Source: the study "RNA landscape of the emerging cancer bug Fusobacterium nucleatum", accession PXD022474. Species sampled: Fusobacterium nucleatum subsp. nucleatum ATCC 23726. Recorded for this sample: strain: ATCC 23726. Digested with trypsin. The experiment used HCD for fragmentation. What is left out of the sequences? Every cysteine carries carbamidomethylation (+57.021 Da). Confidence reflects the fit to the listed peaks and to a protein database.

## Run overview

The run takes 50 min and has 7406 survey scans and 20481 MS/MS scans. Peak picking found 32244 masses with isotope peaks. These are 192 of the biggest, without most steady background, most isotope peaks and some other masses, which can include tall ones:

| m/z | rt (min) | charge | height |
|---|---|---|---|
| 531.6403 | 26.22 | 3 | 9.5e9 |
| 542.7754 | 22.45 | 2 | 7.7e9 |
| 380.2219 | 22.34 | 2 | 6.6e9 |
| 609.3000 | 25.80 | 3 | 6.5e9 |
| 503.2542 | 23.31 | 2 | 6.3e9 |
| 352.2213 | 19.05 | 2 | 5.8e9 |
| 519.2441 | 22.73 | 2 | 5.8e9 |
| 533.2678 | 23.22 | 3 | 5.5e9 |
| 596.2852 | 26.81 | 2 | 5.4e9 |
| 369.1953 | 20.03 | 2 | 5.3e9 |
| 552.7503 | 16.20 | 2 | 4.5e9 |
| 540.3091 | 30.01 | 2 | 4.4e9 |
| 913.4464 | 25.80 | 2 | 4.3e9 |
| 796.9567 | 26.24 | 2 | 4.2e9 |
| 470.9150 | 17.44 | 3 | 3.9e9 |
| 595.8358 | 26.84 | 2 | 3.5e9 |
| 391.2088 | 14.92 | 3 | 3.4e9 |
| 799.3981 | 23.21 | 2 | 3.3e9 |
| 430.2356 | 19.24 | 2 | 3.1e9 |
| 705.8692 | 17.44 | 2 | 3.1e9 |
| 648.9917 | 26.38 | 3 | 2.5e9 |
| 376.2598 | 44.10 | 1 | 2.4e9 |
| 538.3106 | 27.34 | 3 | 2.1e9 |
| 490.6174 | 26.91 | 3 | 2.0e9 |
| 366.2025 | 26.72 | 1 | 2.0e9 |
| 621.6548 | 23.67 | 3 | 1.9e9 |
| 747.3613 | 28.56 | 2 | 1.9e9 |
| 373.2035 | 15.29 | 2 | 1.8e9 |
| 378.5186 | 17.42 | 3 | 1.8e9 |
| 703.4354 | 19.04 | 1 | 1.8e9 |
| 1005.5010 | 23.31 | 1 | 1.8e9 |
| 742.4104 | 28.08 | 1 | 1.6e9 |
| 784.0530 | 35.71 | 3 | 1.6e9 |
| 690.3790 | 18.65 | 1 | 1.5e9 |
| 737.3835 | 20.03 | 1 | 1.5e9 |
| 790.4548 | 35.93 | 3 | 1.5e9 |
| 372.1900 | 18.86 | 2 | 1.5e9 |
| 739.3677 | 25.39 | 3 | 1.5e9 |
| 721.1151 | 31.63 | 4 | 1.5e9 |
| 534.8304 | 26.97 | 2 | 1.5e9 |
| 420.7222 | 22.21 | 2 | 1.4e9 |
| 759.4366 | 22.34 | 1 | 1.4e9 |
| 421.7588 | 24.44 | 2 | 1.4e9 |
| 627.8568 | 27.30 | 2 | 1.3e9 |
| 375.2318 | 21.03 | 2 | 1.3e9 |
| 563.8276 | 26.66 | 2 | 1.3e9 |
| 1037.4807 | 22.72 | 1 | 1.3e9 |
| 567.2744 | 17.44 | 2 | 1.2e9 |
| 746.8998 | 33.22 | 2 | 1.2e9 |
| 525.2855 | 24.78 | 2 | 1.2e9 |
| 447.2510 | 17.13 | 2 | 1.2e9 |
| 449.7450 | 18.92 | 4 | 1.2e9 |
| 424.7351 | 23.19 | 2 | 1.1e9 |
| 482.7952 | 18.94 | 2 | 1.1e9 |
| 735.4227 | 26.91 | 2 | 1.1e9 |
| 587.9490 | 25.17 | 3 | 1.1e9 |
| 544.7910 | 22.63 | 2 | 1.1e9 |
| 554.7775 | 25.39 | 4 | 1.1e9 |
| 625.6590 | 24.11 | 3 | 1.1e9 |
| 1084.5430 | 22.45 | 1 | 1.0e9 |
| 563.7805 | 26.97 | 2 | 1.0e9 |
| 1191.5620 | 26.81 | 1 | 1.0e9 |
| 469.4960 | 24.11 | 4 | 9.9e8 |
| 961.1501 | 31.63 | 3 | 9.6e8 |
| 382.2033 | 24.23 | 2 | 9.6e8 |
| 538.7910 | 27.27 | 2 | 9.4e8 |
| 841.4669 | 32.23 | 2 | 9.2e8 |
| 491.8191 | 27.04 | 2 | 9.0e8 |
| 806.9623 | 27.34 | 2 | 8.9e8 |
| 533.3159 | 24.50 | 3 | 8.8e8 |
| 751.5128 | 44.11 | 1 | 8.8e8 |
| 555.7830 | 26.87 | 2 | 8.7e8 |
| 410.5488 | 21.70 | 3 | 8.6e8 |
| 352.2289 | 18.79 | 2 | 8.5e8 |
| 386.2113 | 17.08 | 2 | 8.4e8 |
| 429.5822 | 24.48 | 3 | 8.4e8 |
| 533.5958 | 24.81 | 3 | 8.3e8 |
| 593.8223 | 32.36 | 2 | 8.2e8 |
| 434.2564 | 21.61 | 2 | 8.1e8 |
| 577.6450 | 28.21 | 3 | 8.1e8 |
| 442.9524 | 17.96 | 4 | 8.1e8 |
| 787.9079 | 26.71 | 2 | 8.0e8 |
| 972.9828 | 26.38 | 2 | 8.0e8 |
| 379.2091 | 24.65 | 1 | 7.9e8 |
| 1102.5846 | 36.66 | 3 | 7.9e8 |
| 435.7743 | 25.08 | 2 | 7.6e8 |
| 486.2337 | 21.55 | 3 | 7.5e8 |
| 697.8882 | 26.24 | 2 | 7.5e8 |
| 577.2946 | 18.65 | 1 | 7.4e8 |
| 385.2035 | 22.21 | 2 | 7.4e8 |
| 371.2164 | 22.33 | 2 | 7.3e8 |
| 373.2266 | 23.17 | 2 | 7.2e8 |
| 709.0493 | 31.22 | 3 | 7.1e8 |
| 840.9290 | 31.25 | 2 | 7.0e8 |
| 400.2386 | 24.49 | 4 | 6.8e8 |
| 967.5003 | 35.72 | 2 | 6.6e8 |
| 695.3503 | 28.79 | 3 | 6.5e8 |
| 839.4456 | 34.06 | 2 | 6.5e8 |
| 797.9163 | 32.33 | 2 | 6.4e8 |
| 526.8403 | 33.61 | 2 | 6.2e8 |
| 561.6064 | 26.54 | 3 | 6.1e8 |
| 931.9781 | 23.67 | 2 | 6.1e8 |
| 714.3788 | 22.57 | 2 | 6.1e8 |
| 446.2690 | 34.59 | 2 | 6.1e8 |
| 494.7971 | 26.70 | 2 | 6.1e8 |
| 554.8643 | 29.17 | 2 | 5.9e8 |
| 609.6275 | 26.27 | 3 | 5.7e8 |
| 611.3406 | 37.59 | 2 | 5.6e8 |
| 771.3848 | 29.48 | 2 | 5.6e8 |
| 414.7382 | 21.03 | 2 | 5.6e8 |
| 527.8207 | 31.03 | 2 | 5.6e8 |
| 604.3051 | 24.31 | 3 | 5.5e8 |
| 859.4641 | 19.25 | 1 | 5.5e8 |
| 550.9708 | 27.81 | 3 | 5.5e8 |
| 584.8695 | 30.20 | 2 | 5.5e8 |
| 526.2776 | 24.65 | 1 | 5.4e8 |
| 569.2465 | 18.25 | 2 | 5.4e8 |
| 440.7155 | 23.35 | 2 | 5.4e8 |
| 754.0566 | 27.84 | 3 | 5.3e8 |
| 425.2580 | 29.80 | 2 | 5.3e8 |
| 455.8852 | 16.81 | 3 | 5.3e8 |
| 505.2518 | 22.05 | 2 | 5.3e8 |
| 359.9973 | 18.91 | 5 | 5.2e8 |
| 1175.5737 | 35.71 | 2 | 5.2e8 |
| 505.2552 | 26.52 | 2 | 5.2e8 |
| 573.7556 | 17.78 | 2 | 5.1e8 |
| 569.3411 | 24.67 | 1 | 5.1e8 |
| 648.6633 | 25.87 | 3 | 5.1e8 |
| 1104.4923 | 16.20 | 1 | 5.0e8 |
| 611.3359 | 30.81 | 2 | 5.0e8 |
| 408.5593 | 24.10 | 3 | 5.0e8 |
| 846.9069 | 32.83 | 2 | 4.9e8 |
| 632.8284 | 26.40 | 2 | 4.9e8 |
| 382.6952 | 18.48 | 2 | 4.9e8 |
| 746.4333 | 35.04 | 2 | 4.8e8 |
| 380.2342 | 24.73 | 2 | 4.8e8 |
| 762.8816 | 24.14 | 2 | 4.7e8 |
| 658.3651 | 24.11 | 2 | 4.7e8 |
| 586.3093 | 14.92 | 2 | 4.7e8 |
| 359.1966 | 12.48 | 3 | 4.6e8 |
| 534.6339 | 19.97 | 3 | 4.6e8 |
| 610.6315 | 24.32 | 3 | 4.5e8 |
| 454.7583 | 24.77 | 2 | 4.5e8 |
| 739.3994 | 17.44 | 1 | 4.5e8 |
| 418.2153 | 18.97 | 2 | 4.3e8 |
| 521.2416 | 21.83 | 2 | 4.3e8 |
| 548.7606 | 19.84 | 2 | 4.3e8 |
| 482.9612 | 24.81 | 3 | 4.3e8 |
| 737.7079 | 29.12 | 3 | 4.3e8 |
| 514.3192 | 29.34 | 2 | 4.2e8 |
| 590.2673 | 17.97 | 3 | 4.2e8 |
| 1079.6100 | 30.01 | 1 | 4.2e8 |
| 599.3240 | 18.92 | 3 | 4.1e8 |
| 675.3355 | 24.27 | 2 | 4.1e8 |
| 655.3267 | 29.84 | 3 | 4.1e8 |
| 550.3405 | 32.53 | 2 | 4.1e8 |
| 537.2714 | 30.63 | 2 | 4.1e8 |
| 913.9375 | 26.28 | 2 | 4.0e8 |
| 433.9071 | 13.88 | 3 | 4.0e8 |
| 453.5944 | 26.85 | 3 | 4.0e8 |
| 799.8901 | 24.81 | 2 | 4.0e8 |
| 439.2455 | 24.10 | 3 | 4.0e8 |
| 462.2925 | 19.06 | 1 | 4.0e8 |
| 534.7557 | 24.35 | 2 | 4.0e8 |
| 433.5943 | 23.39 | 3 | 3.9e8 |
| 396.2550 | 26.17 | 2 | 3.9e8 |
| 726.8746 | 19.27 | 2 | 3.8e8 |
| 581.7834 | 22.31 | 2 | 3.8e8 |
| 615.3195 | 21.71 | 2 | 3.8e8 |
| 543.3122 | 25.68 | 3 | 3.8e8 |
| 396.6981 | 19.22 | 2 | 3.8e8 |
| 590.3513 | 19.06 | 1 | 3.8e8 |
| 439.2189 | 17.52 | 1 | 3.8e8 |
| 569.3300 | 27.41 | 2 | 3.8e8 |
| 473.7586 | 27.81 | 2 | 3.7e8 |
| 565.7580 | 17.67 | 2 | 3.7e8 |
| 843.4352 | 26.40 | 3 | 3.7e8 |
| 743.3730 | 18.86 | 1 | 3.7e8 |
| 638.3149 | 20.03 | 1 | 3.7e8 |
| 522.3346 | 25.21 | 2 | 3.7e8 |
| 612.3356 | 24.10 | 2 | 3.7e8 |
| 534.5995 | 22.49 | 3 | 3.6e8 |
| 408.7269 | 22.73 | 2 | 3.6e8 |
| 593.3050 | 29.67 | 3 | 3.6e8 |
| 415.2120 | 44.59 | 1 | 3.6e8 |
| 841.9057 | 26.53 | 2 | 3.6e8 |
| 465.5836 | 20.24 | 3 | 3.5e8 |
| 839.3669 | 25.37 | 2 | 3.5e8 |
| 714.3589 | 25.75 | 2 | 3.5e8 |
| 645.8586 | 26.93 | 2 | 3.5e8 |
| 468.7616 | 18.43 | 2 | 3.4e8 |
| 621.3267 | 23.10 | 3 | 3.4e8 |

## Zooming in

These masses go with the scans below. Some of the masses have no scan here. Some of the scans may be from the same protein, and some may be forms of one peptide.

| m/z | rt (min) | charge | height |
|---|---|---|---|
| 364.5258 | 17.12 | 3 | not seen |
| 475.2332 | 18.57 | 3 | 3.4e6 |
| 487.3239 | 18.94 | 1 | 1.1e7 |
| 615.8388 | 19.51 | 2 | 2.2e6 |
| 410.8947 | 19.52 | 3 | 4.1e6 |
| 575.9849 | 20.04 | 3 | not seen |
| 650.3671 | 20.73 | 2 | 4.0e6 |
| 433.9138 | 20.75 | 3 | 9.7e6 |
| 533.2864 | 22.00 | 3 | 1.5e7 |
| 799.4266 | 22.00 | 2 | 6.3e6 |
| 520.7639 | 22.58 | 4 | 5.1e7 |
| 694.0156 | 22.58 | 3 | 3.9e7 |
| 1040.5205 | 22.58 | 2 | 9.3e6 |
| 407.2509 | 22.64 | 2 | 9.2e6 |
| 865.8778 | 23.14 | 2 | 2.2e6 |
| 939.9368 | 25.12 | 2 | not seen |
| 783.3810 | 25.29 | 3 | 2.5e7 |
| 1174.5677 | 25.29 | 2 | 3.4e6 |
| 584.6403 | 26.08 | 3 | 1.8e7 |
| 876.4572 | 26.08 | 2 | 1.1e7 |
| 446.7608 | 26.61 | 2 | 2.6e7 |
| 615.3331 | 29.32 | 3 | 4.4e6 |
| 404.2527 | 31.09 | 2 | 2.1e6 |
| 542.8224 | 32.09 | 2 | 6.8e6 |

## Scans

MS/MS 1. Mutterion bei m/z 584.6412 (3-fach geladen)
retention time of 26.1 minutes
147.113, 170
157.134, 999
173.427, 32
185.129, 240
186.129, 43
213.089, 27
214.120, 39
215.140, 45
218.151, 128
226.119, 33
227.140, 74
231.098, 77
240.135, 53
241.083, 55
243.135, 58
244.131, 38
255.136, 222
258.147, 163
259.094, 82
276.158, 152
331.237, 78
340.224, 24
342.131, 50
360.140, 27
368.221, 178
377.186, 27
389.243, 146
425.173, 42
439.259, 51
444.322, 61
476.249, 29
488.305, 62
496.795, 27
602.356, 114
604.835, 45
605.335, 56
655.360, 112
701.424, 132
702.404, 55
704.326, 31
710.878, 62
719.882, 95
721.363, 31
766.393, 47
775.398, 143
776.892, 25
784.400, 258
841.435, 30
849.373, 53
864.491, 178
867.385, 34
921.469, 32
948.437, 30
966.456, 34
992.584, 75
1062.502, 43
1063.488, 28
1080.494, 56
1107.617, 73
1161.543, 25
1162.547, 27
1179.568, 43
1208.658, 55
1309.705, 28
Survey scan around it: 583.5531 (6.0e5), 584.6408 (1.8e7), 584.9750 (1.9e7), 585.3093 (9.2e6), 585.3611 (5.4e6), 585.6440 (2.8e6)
Peptide: AIEETTDKYVNVLEK
Probability correct: 99%
Peak labels: y(1) 147.113 | a(2) 157.134 | b(2) 185.129 | ET-H2O internal 213.089 | VN internal 214.120 | IE-CO internal 215.140 | ET internal 231.098 | EE-H2O internal 241.083 | IE internal 243.135 | DK internal 244.131 | y(2)-H2O 258.147 | EE internal 259.094 | y(2) 276.158 | EET-H2O internal 342.131 | EET internal 360.140 | YVN internal 377.186 | y(3) 389.243 | y(4) 488.305 | y(8)²⁺ 496.795 | y(5) 602.356 | y(10)²⁺ 604.835 | y(10)²⁺ isotope 605.335 | y(11)²⁺ 655.360 | y(6) 701.424 | y(12)-H2O²⁺ 710.878 | y(12)²⁺ 719.882 | y(13)-H2O²⁺ 775.398 | y(13)²⁺ 784.400 | y(7) 864.491 | y(8) 992.584 | y(9) 1107.617 | y(10) 1208.658 | y(11) 1309.705

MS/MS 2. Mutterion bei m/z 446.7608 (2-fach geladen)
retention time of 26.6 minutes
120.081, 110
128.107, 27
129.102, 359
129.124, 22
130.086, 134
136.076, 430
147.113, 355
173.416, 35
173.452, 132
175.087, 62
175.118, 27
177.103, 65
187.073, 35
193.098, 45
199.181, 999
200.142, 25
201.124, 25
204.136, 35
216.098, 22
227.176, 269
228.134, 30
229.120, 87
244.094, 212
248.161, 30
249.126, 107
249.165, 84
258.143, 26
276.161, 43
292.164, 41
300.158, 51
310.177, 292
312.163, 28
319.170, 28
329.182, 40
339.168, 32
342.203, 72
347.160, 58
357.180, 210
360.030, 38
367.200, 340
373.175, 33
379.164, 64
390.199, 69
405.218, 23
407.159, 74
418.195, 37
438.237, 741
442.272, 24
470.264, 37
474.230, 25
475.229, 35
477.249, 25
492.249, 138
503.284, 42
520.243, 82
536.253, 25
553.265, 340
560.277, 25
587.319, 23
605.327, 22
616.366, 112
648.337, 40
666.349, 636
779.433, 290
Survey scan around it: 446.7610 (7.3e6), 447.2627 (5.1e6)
Peptide: ILLDAGYK
Probability correct: 99%
Peak labels: y(1)-H2O 129.102 | y(1)-NH3 130.086 | imm Y 136.076 | y(1) 147.113 | DA internal 187.073 | a(2) 199.181 | LD-CO internal 201.124 | b(2) 227.176 | LD internal 229.120 | DAG internal 244.094 | LDA internal 300.158 | y(2) 310.177 | LLD internal 342.203 | LDAG internal 357.180 | y(3) 367.200 | DAGY internal 407.159 | y(4) 438.237 | y(5) 553.265 | y(6)-H2O 648.337 | y(6) 666.349 | y(7) 779.433

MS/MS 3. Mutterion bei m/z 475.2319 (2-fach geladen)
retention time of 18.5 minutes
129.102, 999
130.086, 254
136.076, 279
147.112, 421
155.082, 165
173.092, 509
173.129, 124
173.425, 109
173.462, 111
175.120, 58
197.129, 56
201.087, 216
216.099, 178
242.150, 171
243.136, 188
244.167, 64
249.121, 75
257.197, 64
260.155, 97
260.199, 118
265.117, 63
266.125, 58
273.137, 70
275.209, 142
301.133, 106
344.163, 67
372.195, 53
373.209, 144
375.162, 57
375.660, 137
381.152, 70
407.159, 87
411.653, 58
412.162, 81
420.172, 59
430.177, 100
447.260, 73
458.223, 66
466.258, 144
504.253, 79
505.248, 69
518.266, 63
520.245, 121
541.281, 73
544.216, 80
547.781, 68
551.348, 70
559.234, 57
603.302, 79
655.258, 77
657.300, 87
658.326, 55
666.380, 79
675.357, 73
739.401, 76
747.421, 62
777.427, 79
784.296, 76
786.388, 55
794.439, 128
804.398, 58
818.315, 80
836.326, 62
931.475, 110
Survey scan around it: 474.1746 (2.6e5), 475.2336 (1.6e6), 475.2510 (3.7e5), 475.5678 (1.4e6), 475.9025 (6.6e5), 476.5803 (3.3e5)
Peptide: YHENKMK
Probability correct: 45%
Also possible: YHENMKK [5%]
Peak labels (best match): y(1)-H2O 129.102 | y(1)-NH3 130.086 | imm Y 136.076 | y(1) 147.112 | a(2) 273.137 | b(2) 301.133 | b(3)-H2O 412.162 | b(3) 430.177 | b(4) 544.216 | y(6) 786.388

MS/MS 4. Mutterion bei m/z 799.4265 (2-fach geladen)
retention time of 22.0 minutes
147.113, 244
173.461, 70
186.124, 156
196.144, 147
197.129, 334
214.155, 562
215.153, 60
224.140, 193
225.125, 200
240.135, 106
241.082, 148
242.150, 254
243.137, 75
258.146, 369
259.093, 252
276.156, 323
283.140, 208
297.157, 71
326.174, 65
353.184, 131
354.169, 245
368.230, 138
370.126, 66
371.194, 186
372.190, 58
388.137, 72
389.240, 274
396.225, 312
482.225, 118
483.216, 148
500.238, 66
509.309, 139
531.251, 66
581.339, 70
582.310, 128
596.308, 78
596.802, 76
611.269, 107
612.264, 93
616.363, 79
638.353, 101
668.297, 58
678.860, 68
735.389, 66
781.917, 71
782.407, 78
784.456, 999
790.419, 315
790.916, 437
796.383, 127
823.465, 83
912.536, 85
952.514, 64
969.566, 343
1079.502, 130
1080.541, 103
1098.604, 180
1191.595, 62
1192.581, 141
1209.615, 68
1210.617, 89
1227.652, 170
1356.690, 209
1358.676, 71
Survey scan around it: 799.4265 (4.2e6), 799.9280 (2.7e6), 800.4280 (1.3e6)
Peptide: QLEEEGKPANIIEK
Probability correct: 99%
Peak labels: y(1) 147.113 | GK internal 186.124 | a(2) 214.155 | b(2)-H2O 224.140 | b(2)-NH3 225.125 | EE-H2O internal 241.082 | b(2) 242.150 | y(2)-H2O 258.146 | EE internal 259.093 | y(2) 276.156 | PAN internal 283.140 | b(3)-H2O 353.184 | b(3)-NH3 354.169 | EEE-H2O internal 370.126 | b(3) 371.194 | EEE internal 388.137 | y(3) 389.240 | PANI internal 396.225 | b(4)-H2O 482.225 | b(4)-NH3 483.216 | b(4) 500.238 | PANII internal 509.309 | b(11)-H2O²⁺ 596.308 | b(11)-NH3²⁺ 596.802 | b(5)-H2O 611.269 | y(5) 616.363 | PANIIE internal 638.353 | b(6)-H2O 668.297 | y(12)²⁺ 678.860 | y(13)²⁺ 735.389 | y(7) 784.456 | precursor-H2O²⁺ 790.419 | precursor-NH3²⁺ 790.916 | b(7)-H2O 796.383 | y(8) 912.536 | y(9) 969.566 | b(10)-NH3 1079.502 | y(10) 1098.604 | b(11)-H2O 1191.595 | b(11)-NH3 1192.581 | b(11) 1209.615 | y(11)-NH3 1210.617 | y(11) 1227.652 | y(12) 1356.690

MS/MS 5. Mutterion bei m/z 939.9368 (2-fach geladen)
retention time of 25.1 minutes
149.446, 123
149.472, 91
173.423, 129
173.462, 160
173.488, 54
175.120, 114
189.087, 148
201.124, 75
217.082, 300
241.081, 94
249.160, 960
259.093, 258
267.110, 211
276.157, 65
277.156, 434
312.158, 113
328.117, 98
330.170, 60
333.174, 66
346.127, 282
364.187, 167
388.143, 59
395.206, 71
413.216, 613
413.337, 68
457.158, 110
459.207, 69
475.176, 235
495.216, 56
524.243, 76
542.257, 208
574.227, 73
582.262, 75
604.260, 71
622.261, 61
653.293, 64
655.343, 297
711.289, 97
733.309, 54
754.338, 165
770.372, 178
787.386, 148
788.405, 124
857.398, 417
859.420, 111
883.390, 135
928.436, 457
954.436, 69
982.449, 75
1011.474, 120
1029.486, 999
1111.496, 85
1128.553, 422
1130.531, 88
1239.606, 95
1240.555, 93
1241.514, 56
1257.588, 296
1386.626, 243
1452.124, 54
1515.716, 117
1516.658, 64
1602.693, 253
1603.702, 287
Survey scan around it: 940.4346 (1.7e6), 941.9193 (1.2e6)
Peptide: YLSEEEVTASDLEHEK
Probability correct: 99%
Peak labels: SE-CO internal 189.087 | LS internal 201.124 | SE internal 217.082 | EE-H2O internal 241.081 | a(2) 249.160 | EE internal 259.093 | EH internal 267.110 | y(2) 276.157 | b(2) 277.156 | SEE-H2O internal 328.117 | SEE internal 346.127 | b(3) 364.187 | y(3)-H2O 395.206 | y(3) 413.216 | LSEE internal 459.207 | y(4)-H2O 524.243 | y(4) 542.257 | b(5)-H2O 604.260 | b(5) 622.261 | y(5) 655.343 | b(6)-H2O 733.309 | y(6) 770.372 | y(7) 857.398 | y(8) 928.436 | y(9)-H2O 1011.474 | y(9) 1029.486 | y(10) 1128.553 | y(11)-H2O 1239.606 | y(11)-NH3 1240.555 | y(11) 1257.588 | y(12) 1386.626 | y(14) 1602.693 | b(14) 1603.702

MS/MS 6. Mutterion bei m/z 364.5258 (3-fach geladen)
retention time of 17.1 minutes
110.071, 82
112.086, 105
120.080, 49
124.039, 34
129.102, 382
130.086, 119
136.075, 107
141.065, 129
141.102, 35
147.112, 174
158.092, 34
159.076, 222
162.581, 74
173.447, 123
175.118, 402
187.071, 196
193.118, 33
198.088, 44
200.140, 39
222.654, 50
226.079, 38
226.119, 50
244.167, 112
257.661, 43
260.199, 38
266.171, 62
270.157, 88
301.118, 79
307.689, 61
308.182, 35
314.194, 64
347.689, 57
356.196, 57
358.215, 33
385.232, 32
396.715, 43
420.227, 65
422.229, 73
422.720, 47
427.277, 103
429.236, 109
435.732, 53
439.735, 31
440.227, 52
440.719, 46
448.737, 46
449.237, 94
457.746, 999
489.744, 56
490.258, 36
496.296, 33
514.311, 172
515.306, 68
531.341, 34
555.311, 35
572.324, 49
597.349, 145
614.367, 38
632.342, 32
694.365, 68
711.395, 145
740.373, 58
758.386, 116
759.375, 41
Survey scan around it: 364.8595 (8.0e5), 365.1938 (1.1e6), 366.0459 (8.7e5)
Peptide: IGENM[Oxidation]SLRR
Probability correct: 98%
Peak labels: imm R-NH3 112.086 | y(1)-NH3 158.092 | y(1) 175.118 | y(3)²⁺ 222.654 | y(4)-NH3²⁺ 257.661 | y(4)²⁺ 266.171 | y(2)-NH3 314.194 | y(6)²⁺ 396.715 | y(3)-NH3 427.277 | y(8)-CH4SO²⁺ 457.746 | y(8)²⁺ 489.744 | y(4)-NH3 514.311 | y(4) 531.341

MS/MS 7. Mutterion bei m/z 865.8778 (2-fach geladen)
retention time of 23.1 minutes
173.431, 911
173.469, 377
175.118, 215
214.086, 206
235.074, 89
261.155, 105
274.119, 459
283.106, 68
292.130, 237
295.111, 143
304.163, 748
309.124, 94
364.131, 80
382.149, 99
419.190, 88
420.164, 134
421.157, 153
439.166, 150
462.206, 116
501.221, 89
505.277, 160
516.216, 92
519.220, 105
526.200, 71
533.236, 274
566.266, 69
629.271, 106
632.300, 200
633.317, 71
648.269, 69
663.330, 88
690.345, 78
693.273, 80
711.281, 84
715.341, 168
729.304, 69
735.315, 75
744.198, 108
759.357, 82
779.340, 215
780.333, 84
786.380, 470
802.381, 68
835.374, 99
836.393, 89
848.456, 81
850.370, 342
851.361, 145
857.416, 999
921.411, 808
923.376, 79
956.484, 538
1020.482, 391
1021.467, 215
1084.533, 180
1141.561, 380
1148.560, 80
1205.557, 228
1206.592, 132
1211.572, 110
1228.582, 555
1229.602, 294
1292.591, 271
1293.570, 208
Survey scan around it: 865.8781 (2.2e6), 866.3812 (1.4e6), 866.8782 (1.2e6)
Peptide: GSFM[Oxidation]SGQVAAM[Oxidation]VNDER
Probability correct: 99%
Peak labels: y(1) 175.118 | b(3)-H2O 274.119 | b(3) 292.130 | y(2) 304.163 | y(3) 419.190 | b(4)-H2O 421.157 | b(4) 439.166 | b(6)-CH4SO 519.220 | b(5) 526.200 | y(4) 533.236 | y(10)-NH3²⁺ 566.266 | y(5) 632.300 | b(7)-H2O 693.273 | b(7) 711.281 | y(6)-CH4SO 715.341 | y(6) 779.340 | y(7)-CH4SO 786.380 | y(7) 850.370 | y(8)-CH4SO 857.416 | y(8) 921.411 | y(9)-CH4SO 956.484 | y(9) 1020.482 | y(11)-CH4SO 1141.561 | y(11) 1205.557 | y(12) 1292.591

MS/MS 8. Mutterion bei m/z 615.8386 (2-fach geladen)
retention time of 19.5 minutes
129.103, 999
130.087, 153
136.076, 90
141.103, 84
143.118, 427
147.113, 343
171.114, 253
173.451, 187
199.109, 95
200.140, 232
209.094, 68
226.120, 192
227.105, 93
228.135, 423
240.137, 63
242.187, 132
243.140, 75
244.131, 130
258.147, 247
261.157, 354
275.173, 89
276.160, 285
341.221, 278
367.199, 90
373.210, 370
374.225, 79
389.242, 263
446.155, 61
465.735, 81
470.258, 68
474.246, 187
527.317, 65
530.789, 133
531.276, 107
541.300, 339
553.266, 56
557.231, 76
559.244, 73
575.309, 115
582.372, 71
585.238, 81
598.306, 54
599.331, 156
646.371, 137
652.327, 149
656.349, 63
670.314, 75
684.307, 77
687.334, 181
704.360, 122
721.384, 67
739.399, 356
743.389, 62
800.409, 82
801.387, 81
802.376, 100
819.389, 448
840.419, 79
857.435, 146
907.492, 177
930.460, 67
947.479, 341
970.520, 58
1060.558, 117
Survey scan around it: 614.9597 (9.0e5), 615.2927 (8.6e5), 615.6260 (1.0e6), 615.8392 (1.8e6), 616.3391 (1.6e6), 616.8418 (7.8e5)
Peptide: GIIKDESNINK
Probability correct: 99%
Peak labels: y(1)-H2O 129.103 | y(1)-NH3 130.087 | a(2) 143.118 | y(1) 147.113 | b(2) 171.114 | y(2)-NH3 244.131 | y(2) 261.157 | DESN internal 446.155 | y(8)-NH3²⁺ 465.735 | y(8)²⁺ 474.246 | b(5) 527.317 | y(9)²⁺ 530.789 | y(5) 575.309 | b(6) 656.349 | y(6)-NH3 687.334 | y(6) 704.360 | b(7) 743.389 | y(7)-H2O 801.387 | y(7) 819.389 | b(8)-NH3 840.419 | b(8) 857.435 | y(8)-NH3 930.460 | y(8) 947.479 | b(9) 970.520 | y(9) 1060.558

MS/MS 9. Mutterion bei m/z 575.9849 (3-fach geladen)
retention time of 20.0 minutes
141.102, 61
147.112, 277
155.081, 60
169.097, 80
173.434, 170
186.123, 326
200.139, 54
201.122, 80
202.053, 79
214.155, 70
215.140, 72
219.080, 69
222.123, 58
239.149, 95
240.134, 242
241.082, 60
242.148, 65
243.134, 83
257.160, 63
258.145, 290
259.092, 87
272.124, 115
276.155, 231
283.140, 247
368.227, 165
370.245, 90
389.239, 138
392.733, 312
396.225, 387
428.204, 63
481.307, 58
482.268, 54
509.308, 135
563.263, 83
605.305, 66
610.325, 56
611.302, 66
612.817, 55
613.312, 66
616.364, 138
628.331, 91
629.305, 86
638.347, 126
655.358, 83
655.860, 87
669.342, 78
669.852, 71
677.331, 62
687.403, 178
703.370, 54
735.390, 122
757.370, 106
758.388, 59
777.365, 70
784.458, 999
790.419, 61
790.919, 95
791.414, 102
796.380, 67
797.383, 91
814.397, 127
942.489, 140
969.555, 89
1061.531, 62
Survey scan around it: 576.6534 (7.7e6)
Against scan 4, the neutral mass is about 128.09 Da heavier. The peaks in common include that scan's y(1), y(2), y(3), y(5), y(7), y(9) and y(13)²⁺. Moved by the same mass: that scan's b(2) to 370.245 (b(3) here), b(4) to 628.331 (b(5) here).
Peptide: KQLEEEGKPANIIEK
Probability correct: 99%
Peak labels: PA-CO internal 141.102 | y(1) 147.112 | PA internal 169.097 | GK internal 186.123 | QL-CO internal 214.155 | LE-CO internal 215.140 | b(2)-H2O 239.149 | b(2)-NH3 240.134 | EE-H2O internal 241.082 | QL internal 242.148 | LE internal 243.134 | b(2) 257.160 | y(2)-H2O 258.145 | EE internal 259.092 | y(2) 276.155 | PAN internal 283.140 | b(3) 370.245 | y(3) 389.239 | y(7)²⁺ 392.733 | PANI internal 396.225 | b(4)-NH3 482.268 | PANII internal 509.308 | b(5)-H2O 610.325 | b(5)-NH3 611.302 | b(11)²⁺ 612.817 | y(5) 616.364 | b(5) 628.331 | PANIIE internal 638.347 | y(12)-H2O²⁺ 669.852 | y(6) 687.403 | y(13)²⁺ 735.390 | b(6) 757.370 | y(7) 784.458 | b(14)²⁺ 790.419 | y(14)-NH3²⁺ 790.919 | y(14)-NH3²⁺ isotope 791.414 | b(7)-H2O 796.380 | b(7) 814.397 | b(8) 942.489 | y(9) 969.555

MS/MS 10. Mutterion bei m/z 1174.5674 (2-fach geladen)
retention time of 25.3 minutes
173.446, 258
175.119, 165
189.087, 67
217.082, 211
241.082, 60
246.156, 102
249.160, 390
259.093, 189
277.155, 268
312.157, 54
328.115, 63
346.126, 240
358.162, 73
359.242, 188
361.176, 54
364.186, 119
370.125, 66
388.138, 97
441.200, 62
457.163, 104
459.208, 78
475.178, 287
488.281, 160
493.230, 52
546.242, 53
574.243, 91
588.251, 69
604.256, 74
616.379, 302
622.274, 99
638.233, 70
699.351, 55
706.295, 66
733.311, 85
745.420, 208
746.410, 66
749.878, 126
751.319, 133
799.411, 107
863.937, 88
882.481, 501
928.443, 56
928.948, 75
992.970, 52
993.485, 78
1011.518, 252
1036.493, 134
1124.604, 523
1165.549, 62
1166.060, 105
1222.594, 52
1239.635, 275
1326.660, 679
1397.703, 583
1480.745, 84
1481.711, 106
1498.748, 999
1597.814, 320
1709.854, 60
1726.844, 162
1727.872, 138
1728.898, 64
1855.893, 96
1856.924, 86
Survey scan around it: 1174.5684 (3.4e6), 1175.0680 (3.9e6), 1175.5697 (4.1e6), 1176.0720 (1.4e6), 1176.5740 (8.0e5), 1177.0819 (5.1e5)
Relative to scan 5, the neutral mass is about 469.26 Da heavier. The peaks in common include that scan's b(2), b(3) and b(5). Shifted by that mass: scan 5's y(2) to 745.420 (y(6) here), y(3) to 882.481 (y(7) here), y(4) to 1011.518 (y(8) here), y(5) to 1124.604 (y(9) here), y(6) to 1239.635 (y(10) here).
Peptide: YLSEEEVTASDLEHEKEIAR
Probability correct: 99%
Peak labels: y(1) 175.119 | SE-CO internal 189.087 | SE internal 217.082 | EE-H2O internal 241.082 | y(2) 246.156 | a(2) 249.160 | EE internal 259.093 | b(2) 277.155 | SEE-H2O internal 328.115 | SEE internal 346.126 | EEV internal 358.162 | y(3) 359.242 | b(3) 364.186 | LSEE internal 459.208 | y(4) 488.281 | b(4) 493.230 | b(5)-H2O 604.256 | y(5) 616.379 | b(5) 622.274 | y(12)²⁺ 699.351 | b(6)-H2O 733.311 | y(6) 745.420 | y(13)²⁺ 749.878 | b(6) 751.319 | y(14)²⁺ 799.411 | y(15)²⁺ 863.937 | y(7) 882.481 | y(16)²⁺ 928.443 | y(16)²⁺ isotope 928.948 | y(17)²⁺ 992.970 | y(8) 1011.518 | y(18)²⁺ 1036.493 | y(9) 1124.604 | precursor-H2O²⁺ 1165.549 | precursor-NH3²⁺ 1166.060 | y(10)-NH3 1222.594 | y(10) 1239.635 | y(11) 1326.660 | y(12) 1397.703 | y(13)-H2O 1480.745 | y(13)-NH3 1481.711 | y(13) 1498.748 | y(14) 1597.814 | y(15)-NH3 1709.854 | y(15) 1726.844 | y(16) 1855.893

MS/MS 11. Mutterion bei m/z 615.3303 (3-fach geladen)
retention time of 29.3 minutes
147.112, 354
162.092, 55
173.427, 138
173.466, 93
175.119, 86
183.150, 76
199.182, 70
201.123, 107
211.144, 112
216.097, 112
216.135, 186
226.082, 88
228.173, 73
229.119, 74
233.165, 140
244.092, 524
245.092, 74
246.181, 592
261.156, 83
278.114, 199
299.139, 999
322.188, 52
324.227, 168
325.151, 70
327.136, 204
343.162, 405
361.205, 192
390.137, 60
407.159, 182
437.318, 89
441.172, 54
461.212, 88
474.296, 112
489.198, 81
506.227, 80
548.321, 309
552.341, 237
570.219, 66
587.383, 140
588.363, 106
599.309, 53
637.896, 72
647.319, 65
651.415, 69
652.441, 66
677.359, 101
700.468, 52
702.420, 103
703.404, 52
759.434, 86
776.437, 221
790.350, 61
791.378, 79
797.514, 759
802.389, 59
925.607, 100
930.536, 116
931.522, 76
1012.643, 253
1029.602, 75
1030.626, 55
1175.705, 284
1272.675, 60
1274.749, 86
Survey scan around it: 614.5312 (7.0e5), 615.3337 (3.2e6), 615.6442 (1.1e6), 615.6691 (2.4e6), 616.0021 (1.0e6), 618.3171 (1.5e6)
Peptide: YYNEVYSKPLLIDVK
Probability correct: 90%
Peak labels: y(1) 147.112 | PL-CO internal 183.150 | EV-CO internal 201.123 | PL internal 211.144 | NE-CO internal 216.097 | SK internal 216.135 | NE-H2O internal 226.082 | y(2)-H2O 228.173 | EV internal 229.119 | NE internal 244.092 | y(2) 246.181 | YN internal 278.114 | a(2) 299.139 | PLL internal 324.227 | NEV-H2O internal 325.151 | b(2) 327.136 | NEV internal 343.162 | y(3) 361.205 | YNE internal 407.159 | b(3) 441.172 | y(4) 474.296 | YNEV internal 506.227 | PLLID internal 552.341 | b(4) 570.219 | y(5) 587.383 | y(10)²⁺ 588.363 | y(11)²⁺ 637.896 | y(6) 700.468 | y(12)²⁺ 702.420 | y(13)²⁺ 759.434 | y(7) 797.514 | y(8) 925.607 | y(9) 1012.643 | y(10) 1175.705 | y(11) 1274.749

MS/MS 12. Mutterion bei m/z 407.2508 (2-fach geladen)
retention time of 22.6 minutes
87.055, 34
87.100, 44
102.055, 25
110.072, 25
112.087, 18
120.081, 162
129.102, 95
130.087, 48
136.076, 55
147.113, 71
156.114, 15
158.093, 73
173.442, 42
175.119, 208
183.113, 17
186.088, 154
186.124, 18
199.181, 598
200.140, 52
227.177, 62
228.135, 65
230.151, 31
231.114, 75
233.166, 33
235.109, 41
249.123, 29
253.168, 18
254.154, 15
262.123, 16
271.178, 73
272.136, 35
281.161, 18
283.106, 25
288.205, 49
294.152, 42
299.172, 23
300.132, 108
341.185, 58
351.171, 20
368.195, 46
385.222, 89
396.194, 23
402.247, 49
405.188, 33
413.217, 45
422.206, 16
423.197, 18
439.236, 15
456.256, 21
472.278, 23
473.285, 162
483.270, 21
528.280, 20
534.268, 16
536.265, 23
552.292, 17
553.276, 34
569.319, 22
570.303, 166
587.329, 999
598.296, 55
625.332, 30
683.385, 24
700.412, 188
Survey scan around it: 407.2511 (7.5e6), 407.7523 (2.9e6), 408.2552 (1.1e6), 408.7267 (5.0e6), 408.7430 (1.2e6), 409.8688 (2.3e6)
Peptide: LINANIR
Probability correct: 99%
Peak labels: imm N 87.055 | imm R-NH3 112.087 | y(1)-NH3 158.093 | y(1) 175.119 | NA internal 186.088 | a(2) 199.181 | IN-CO internal 200.140 | b(2) 227.177 | IN internal 228.135 | y(2)-NH3 271.178 | y(2) 288.205 | INA internal 299.172 | NAN internal 300.132 | y(3)-NH3 385.222 | y(3) 402.247 | INAN internal 413.217 | y(4)-NH3 456.256 | y(4) 473.285 | y(5)-NH3 570.303 | y(5) 587.329 | y(6)-NH3 683.385 | y(6) 700.412

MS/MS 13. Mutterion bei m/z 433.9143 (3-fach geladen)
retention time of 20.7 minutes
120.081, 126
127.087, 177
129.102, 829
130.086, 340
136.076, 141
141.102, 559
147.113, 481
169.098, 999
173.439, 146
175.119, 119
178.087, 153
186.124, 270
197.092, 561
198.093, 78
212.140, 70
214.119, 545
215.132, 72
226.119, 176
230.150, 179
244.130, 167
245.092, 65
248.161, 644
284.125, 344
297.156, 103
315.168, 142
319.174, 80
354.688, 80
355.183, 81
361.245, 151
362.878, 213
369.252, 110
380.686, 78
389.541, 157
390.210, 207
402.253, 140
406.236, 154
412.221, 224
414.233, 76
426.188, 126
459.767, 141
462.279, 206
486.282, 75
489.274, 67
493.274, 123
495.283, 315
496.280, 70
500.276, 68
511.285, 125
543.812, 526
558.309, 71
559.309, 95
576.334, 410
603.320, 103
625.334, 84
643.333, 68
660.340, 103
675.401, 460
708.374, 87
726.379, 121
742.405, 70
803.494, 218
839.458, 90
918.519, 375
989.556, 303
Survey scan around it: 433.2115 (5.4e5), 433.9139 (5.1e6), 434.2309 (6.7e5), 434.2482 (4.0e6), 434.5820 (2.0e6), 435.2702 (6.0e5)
Peptide: VNPADKVNTLTK
Probability correct: 99%
Peak labels: y(1)-H2O 129.102 | y(1)-NH3 130.086 | PA-CO internal 141.102 | y(1) 147.113 | PA internal 169.098 | a(2) 186.124 | b(2)-NH3 197.092 | b(2) 214.119 | y(2)-H2O 230.150 | DK internal 244.130 | y(2) 248.161 | PAD internal 284.125 | ADK internal 315.168 | y(3) 361.245 | y(10)³⁺ 362.878 | y(7)²⁺ 402.253 | PADK internal 412.221 | ADKV internal 414.233 | y(8)²⁺ 459.767 | y(9)-H2O²⁺ 486.282 | y(9)²⁺ 495.283 | PADKV internal 511.285 | y(10)²⁺ 543.812 | y(5)-NH3 559.309 | y(5) 576.334 | b(6) 625.334 | y(6) 675.401 | y(7) 803.494 | y(8) 918.519 | y(9) 989.556

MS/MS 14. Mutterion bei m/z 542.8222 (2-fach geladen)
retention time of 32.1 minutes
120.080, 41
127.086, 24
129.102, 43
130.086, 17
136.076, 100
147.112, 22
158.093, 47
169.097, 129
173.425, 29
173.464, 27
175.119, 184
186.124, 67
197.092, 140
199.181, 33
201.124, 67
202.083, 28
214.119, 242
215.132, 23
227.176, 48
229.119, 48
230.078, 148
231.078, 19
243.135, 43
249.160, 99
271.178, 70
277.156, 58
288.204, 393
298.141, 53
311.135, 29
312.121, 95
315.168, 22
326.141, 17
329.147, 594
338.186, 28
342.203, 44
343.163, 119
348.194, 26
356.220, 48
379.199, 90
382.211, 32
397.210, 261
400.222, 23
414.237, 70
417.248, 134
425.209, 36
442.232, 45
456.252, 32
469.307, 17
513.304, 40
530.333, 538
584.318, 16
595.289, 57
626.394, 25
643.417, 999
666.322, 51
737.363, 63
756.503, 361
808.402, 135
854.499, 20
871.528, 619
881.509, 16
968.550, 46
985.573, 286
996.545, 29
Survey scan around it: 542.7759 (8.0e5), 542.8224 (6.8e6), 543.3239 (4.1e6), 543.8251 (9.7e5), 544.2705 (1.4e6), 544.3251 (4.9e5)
Peptide: VNDIILELR
Probability correct: 99%
Peak labels: y(1)-NH3 158.093 | y(1) 175.119 | a(2) 186.124 | b(2)-NH3 197.092 | II-CO internal 199.181 | DI-CO internal 201.124 | ND-CO internal 202.083 | b(2) 214.119 | II internal 227.176 | DI internal 229.119 | ND internal 230.078 | LE internal 243.135 | y(2)-NH3 271.178 | y(2) 288.204 | b(3)-H2O 311.135 | b(3)-NH3 312.121 | b(3) 329.147 | DII internal 342.203 | NDI internal 343.163 | ILE internal 356.220 | y(3)-NH3 400.222 | a(4) 414.237 | y(3) 417.248 | b(4)-NH3 425.209 | b(4) 442.232 | IILE internal 469.307 | y(4)-NH3 513.304 | y(4) 530.333 | y(5)-NH3 626.394 | y(5) 643.417 | y(6) 756.503 | y(7)-NH3 854.499 | y(7) 871.528 | y(8)-NH3 968.550 | y(8) 985.573

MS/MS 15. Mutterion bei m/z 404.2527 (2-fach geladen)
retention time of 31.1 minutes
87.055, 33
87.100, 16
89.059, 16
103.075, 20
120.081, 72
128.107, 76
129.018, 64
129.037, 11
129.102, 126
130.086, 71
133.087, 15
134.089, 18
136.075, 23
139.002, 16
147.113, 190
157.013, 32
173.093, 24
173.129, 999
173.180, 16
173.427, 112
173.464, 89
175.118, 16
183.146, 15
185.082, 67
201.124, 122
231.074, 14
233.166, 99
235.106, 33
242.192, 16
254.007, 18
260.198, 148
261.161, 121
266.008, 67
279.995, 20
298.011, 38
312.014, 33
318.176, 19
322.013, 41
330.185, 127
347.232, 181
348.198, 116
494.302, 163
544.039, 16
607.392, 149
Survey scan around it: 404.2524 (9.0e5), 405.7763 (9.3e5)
Peptide: SIIFSLK
Probability correct: 80%
Peak labels: imm F 120.081 | y(1)-H2O 129.102 | y(1)-NH3 130.086 | y(1) 147.113 | a(2) 173.129 | b(2) 201.124 | IF-CO internal 233.166 | y(2) 260.198 | IF internal 261.161 | y(3) 347.232 | y(4) 494.302 | y(5) 607.392

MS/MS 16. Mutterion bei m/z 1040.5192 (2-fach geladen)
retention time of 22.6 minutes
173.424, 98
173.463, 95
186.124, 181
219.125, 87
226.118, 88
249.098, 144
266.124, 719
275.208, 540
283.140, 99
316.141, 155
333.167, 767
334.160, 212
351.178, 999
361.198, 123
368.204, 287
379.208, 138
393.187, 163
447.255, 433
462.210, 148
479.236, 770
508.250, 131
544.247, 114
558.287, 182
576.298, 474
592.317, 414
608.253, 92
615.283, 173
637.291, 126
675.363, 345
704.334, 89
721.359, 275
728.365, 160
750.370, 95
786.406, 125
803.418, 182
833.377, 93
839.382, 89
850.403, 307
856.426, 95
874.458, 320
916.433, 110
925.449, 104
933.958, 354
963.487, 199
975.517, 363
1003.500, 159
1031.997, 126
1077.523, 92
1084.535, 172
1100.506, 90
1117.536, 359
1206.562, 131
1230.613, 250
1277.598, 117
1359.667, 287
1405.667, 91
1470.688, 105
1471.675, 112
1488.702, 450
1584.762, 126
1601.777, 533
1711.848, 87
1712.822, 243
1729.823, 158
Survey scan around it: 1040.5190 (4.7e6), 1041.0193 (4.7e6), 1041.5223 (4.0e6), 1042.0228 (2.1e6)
Peptide: NVHQLEELNEAQVEGDKK
Probability correct: 99%
Peak labels: a(2) 186.124 | HQ internal 266.124 | y(2) 275.208 | b(3)-H2O 333.167 | b(3) 351.178 | HQL internal 379.208 | y(4) 447.255 | b(4)-NH3 462.210 | b(4) 479.236 | HQLE internal 508.250 | y(5)-H2O 558.287 | y(5) 576.298 | b(5) 592.317 | y(6) 675.363 | b(6)-NH3 704.334 | b(6) 721.359 | y(7)-NH3 786.406 | y(7) 803.418 | b(7)-NH3 833.377 | b(7) 850.403 | y(15)-H2O²⁺ 856.426 | y(8) 874.458 | y(16)-NH3²⁺ 925.449 | y(16)²⁺ 933.958 | b(8) 963.487 | y(9) 1003.500 | precursor-NH3²⁺ 1031.997 | b(9) 1077.523 | y(10)-NH3 1100.506 | y(10) 1117.536 | b(10) 1206.562 | y(11) 1230.613 | b(11) 1277.598 | y(12) 1359.667 | b(12) 1405.667 | y(13)-H2O 1470.688 | y(13)-NH3 1471.675 | y(13) 1488.702 | y(14)-NH3 1584.762 | y(14) 1601.777 | y(15)-H2O 1711.848 | y(15)-NH3 1712.822 | y(15) 1729.823

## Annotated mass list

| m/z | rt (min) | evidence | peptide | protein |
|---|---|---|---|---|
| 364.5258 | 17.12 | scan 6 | IGENM[Oxidation]SLRR | tsf |
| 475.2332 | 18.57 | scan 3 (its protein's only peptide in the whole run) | YHENKMK (only a guess) | DnaJ domain-containing protein (A0AAX3MBR3), if the peptide is right (rests on one peptide) |
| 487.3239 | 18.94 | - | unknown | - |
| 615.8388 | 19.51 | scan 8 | GIIKDESNINK | recF |
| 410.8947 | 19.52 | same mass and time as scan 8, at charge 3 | GIIKDESNINK | recF |
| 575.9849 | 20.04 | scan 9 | KQLEEEGKPANIIEK | tsf |
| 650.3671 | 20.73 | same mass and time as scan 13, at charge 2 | VNPADKVNTLTK | wbtE |
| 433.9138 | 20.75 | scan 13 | VNPADKVNTLTK | wbtE |
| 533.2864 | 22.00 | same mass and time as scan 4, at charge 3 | QLEEEGKPANIIEK | tsf |
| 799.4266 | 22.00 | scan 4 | QLEEEGKPANIIEK | tsf |
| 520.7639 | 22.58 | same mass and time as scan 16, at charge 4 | NVHQLEELNEAQVEGDKK | tsf |
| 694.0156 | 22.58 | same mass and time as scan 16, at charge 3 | NVHQLEELNEAQVEGDKK | tsf |
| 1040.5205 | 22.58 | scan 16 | NVHQLEELNEAQVEGDKK | tsf |
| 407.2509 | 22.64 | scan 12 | LINANIR | wbtE |
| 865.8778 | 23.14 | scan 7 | GSFM[Oxidation]SGQVAAM[Oxidation]VNDER | fabI |
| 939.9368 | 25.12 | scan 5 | YLSEEEVTASDLEHEK | tsf |
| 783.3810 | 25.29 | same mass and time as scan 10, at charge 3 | YLSEEEVTASDLEHEKEIAR | tsf |
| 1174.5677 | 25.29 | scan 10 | YLSEEEVTASDLEHEKEIAR | tsf |
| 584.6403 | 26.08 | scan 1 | AIEETTDKYVNVLEK | folC |
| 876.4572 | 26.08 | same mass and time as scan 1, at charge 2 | AIEETTDKYVNVLEK | folC |
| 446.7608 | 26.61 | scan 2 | ILLDAGYK | folC |
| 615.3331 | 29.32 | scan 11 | YYNEVYSKPLLIDVK | wbtE |
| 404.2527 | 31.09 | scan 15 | SIIFSLK (uncertain) | recF, if the peptide is right |
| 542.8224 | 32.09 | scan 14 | VNDIILELR | wbtE |

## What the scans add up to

- Scans 1 and 2: 2 peptides of Dihydrofolate synthase/folylpolyglutamate synthase (folC, D5RA58). These scans cover residues 64-71 and 206-220 of its 415 residues.
- Scans 4, 5, 6, 9, 10 and 16: 6 peptides of Elongation factor Ts (tsf, Q8R600). These scans cover residues 106-123, 135-143 and 196-230 of its 297 residues.
- Scans 11, 12, 13 and 14: 4 peptides of Nucleotide sugar dehydrogenase (wbtE, D5RFH2). These scans cover residues 155-166, 304-310, 335-343 and 401-415 of its 432 residues.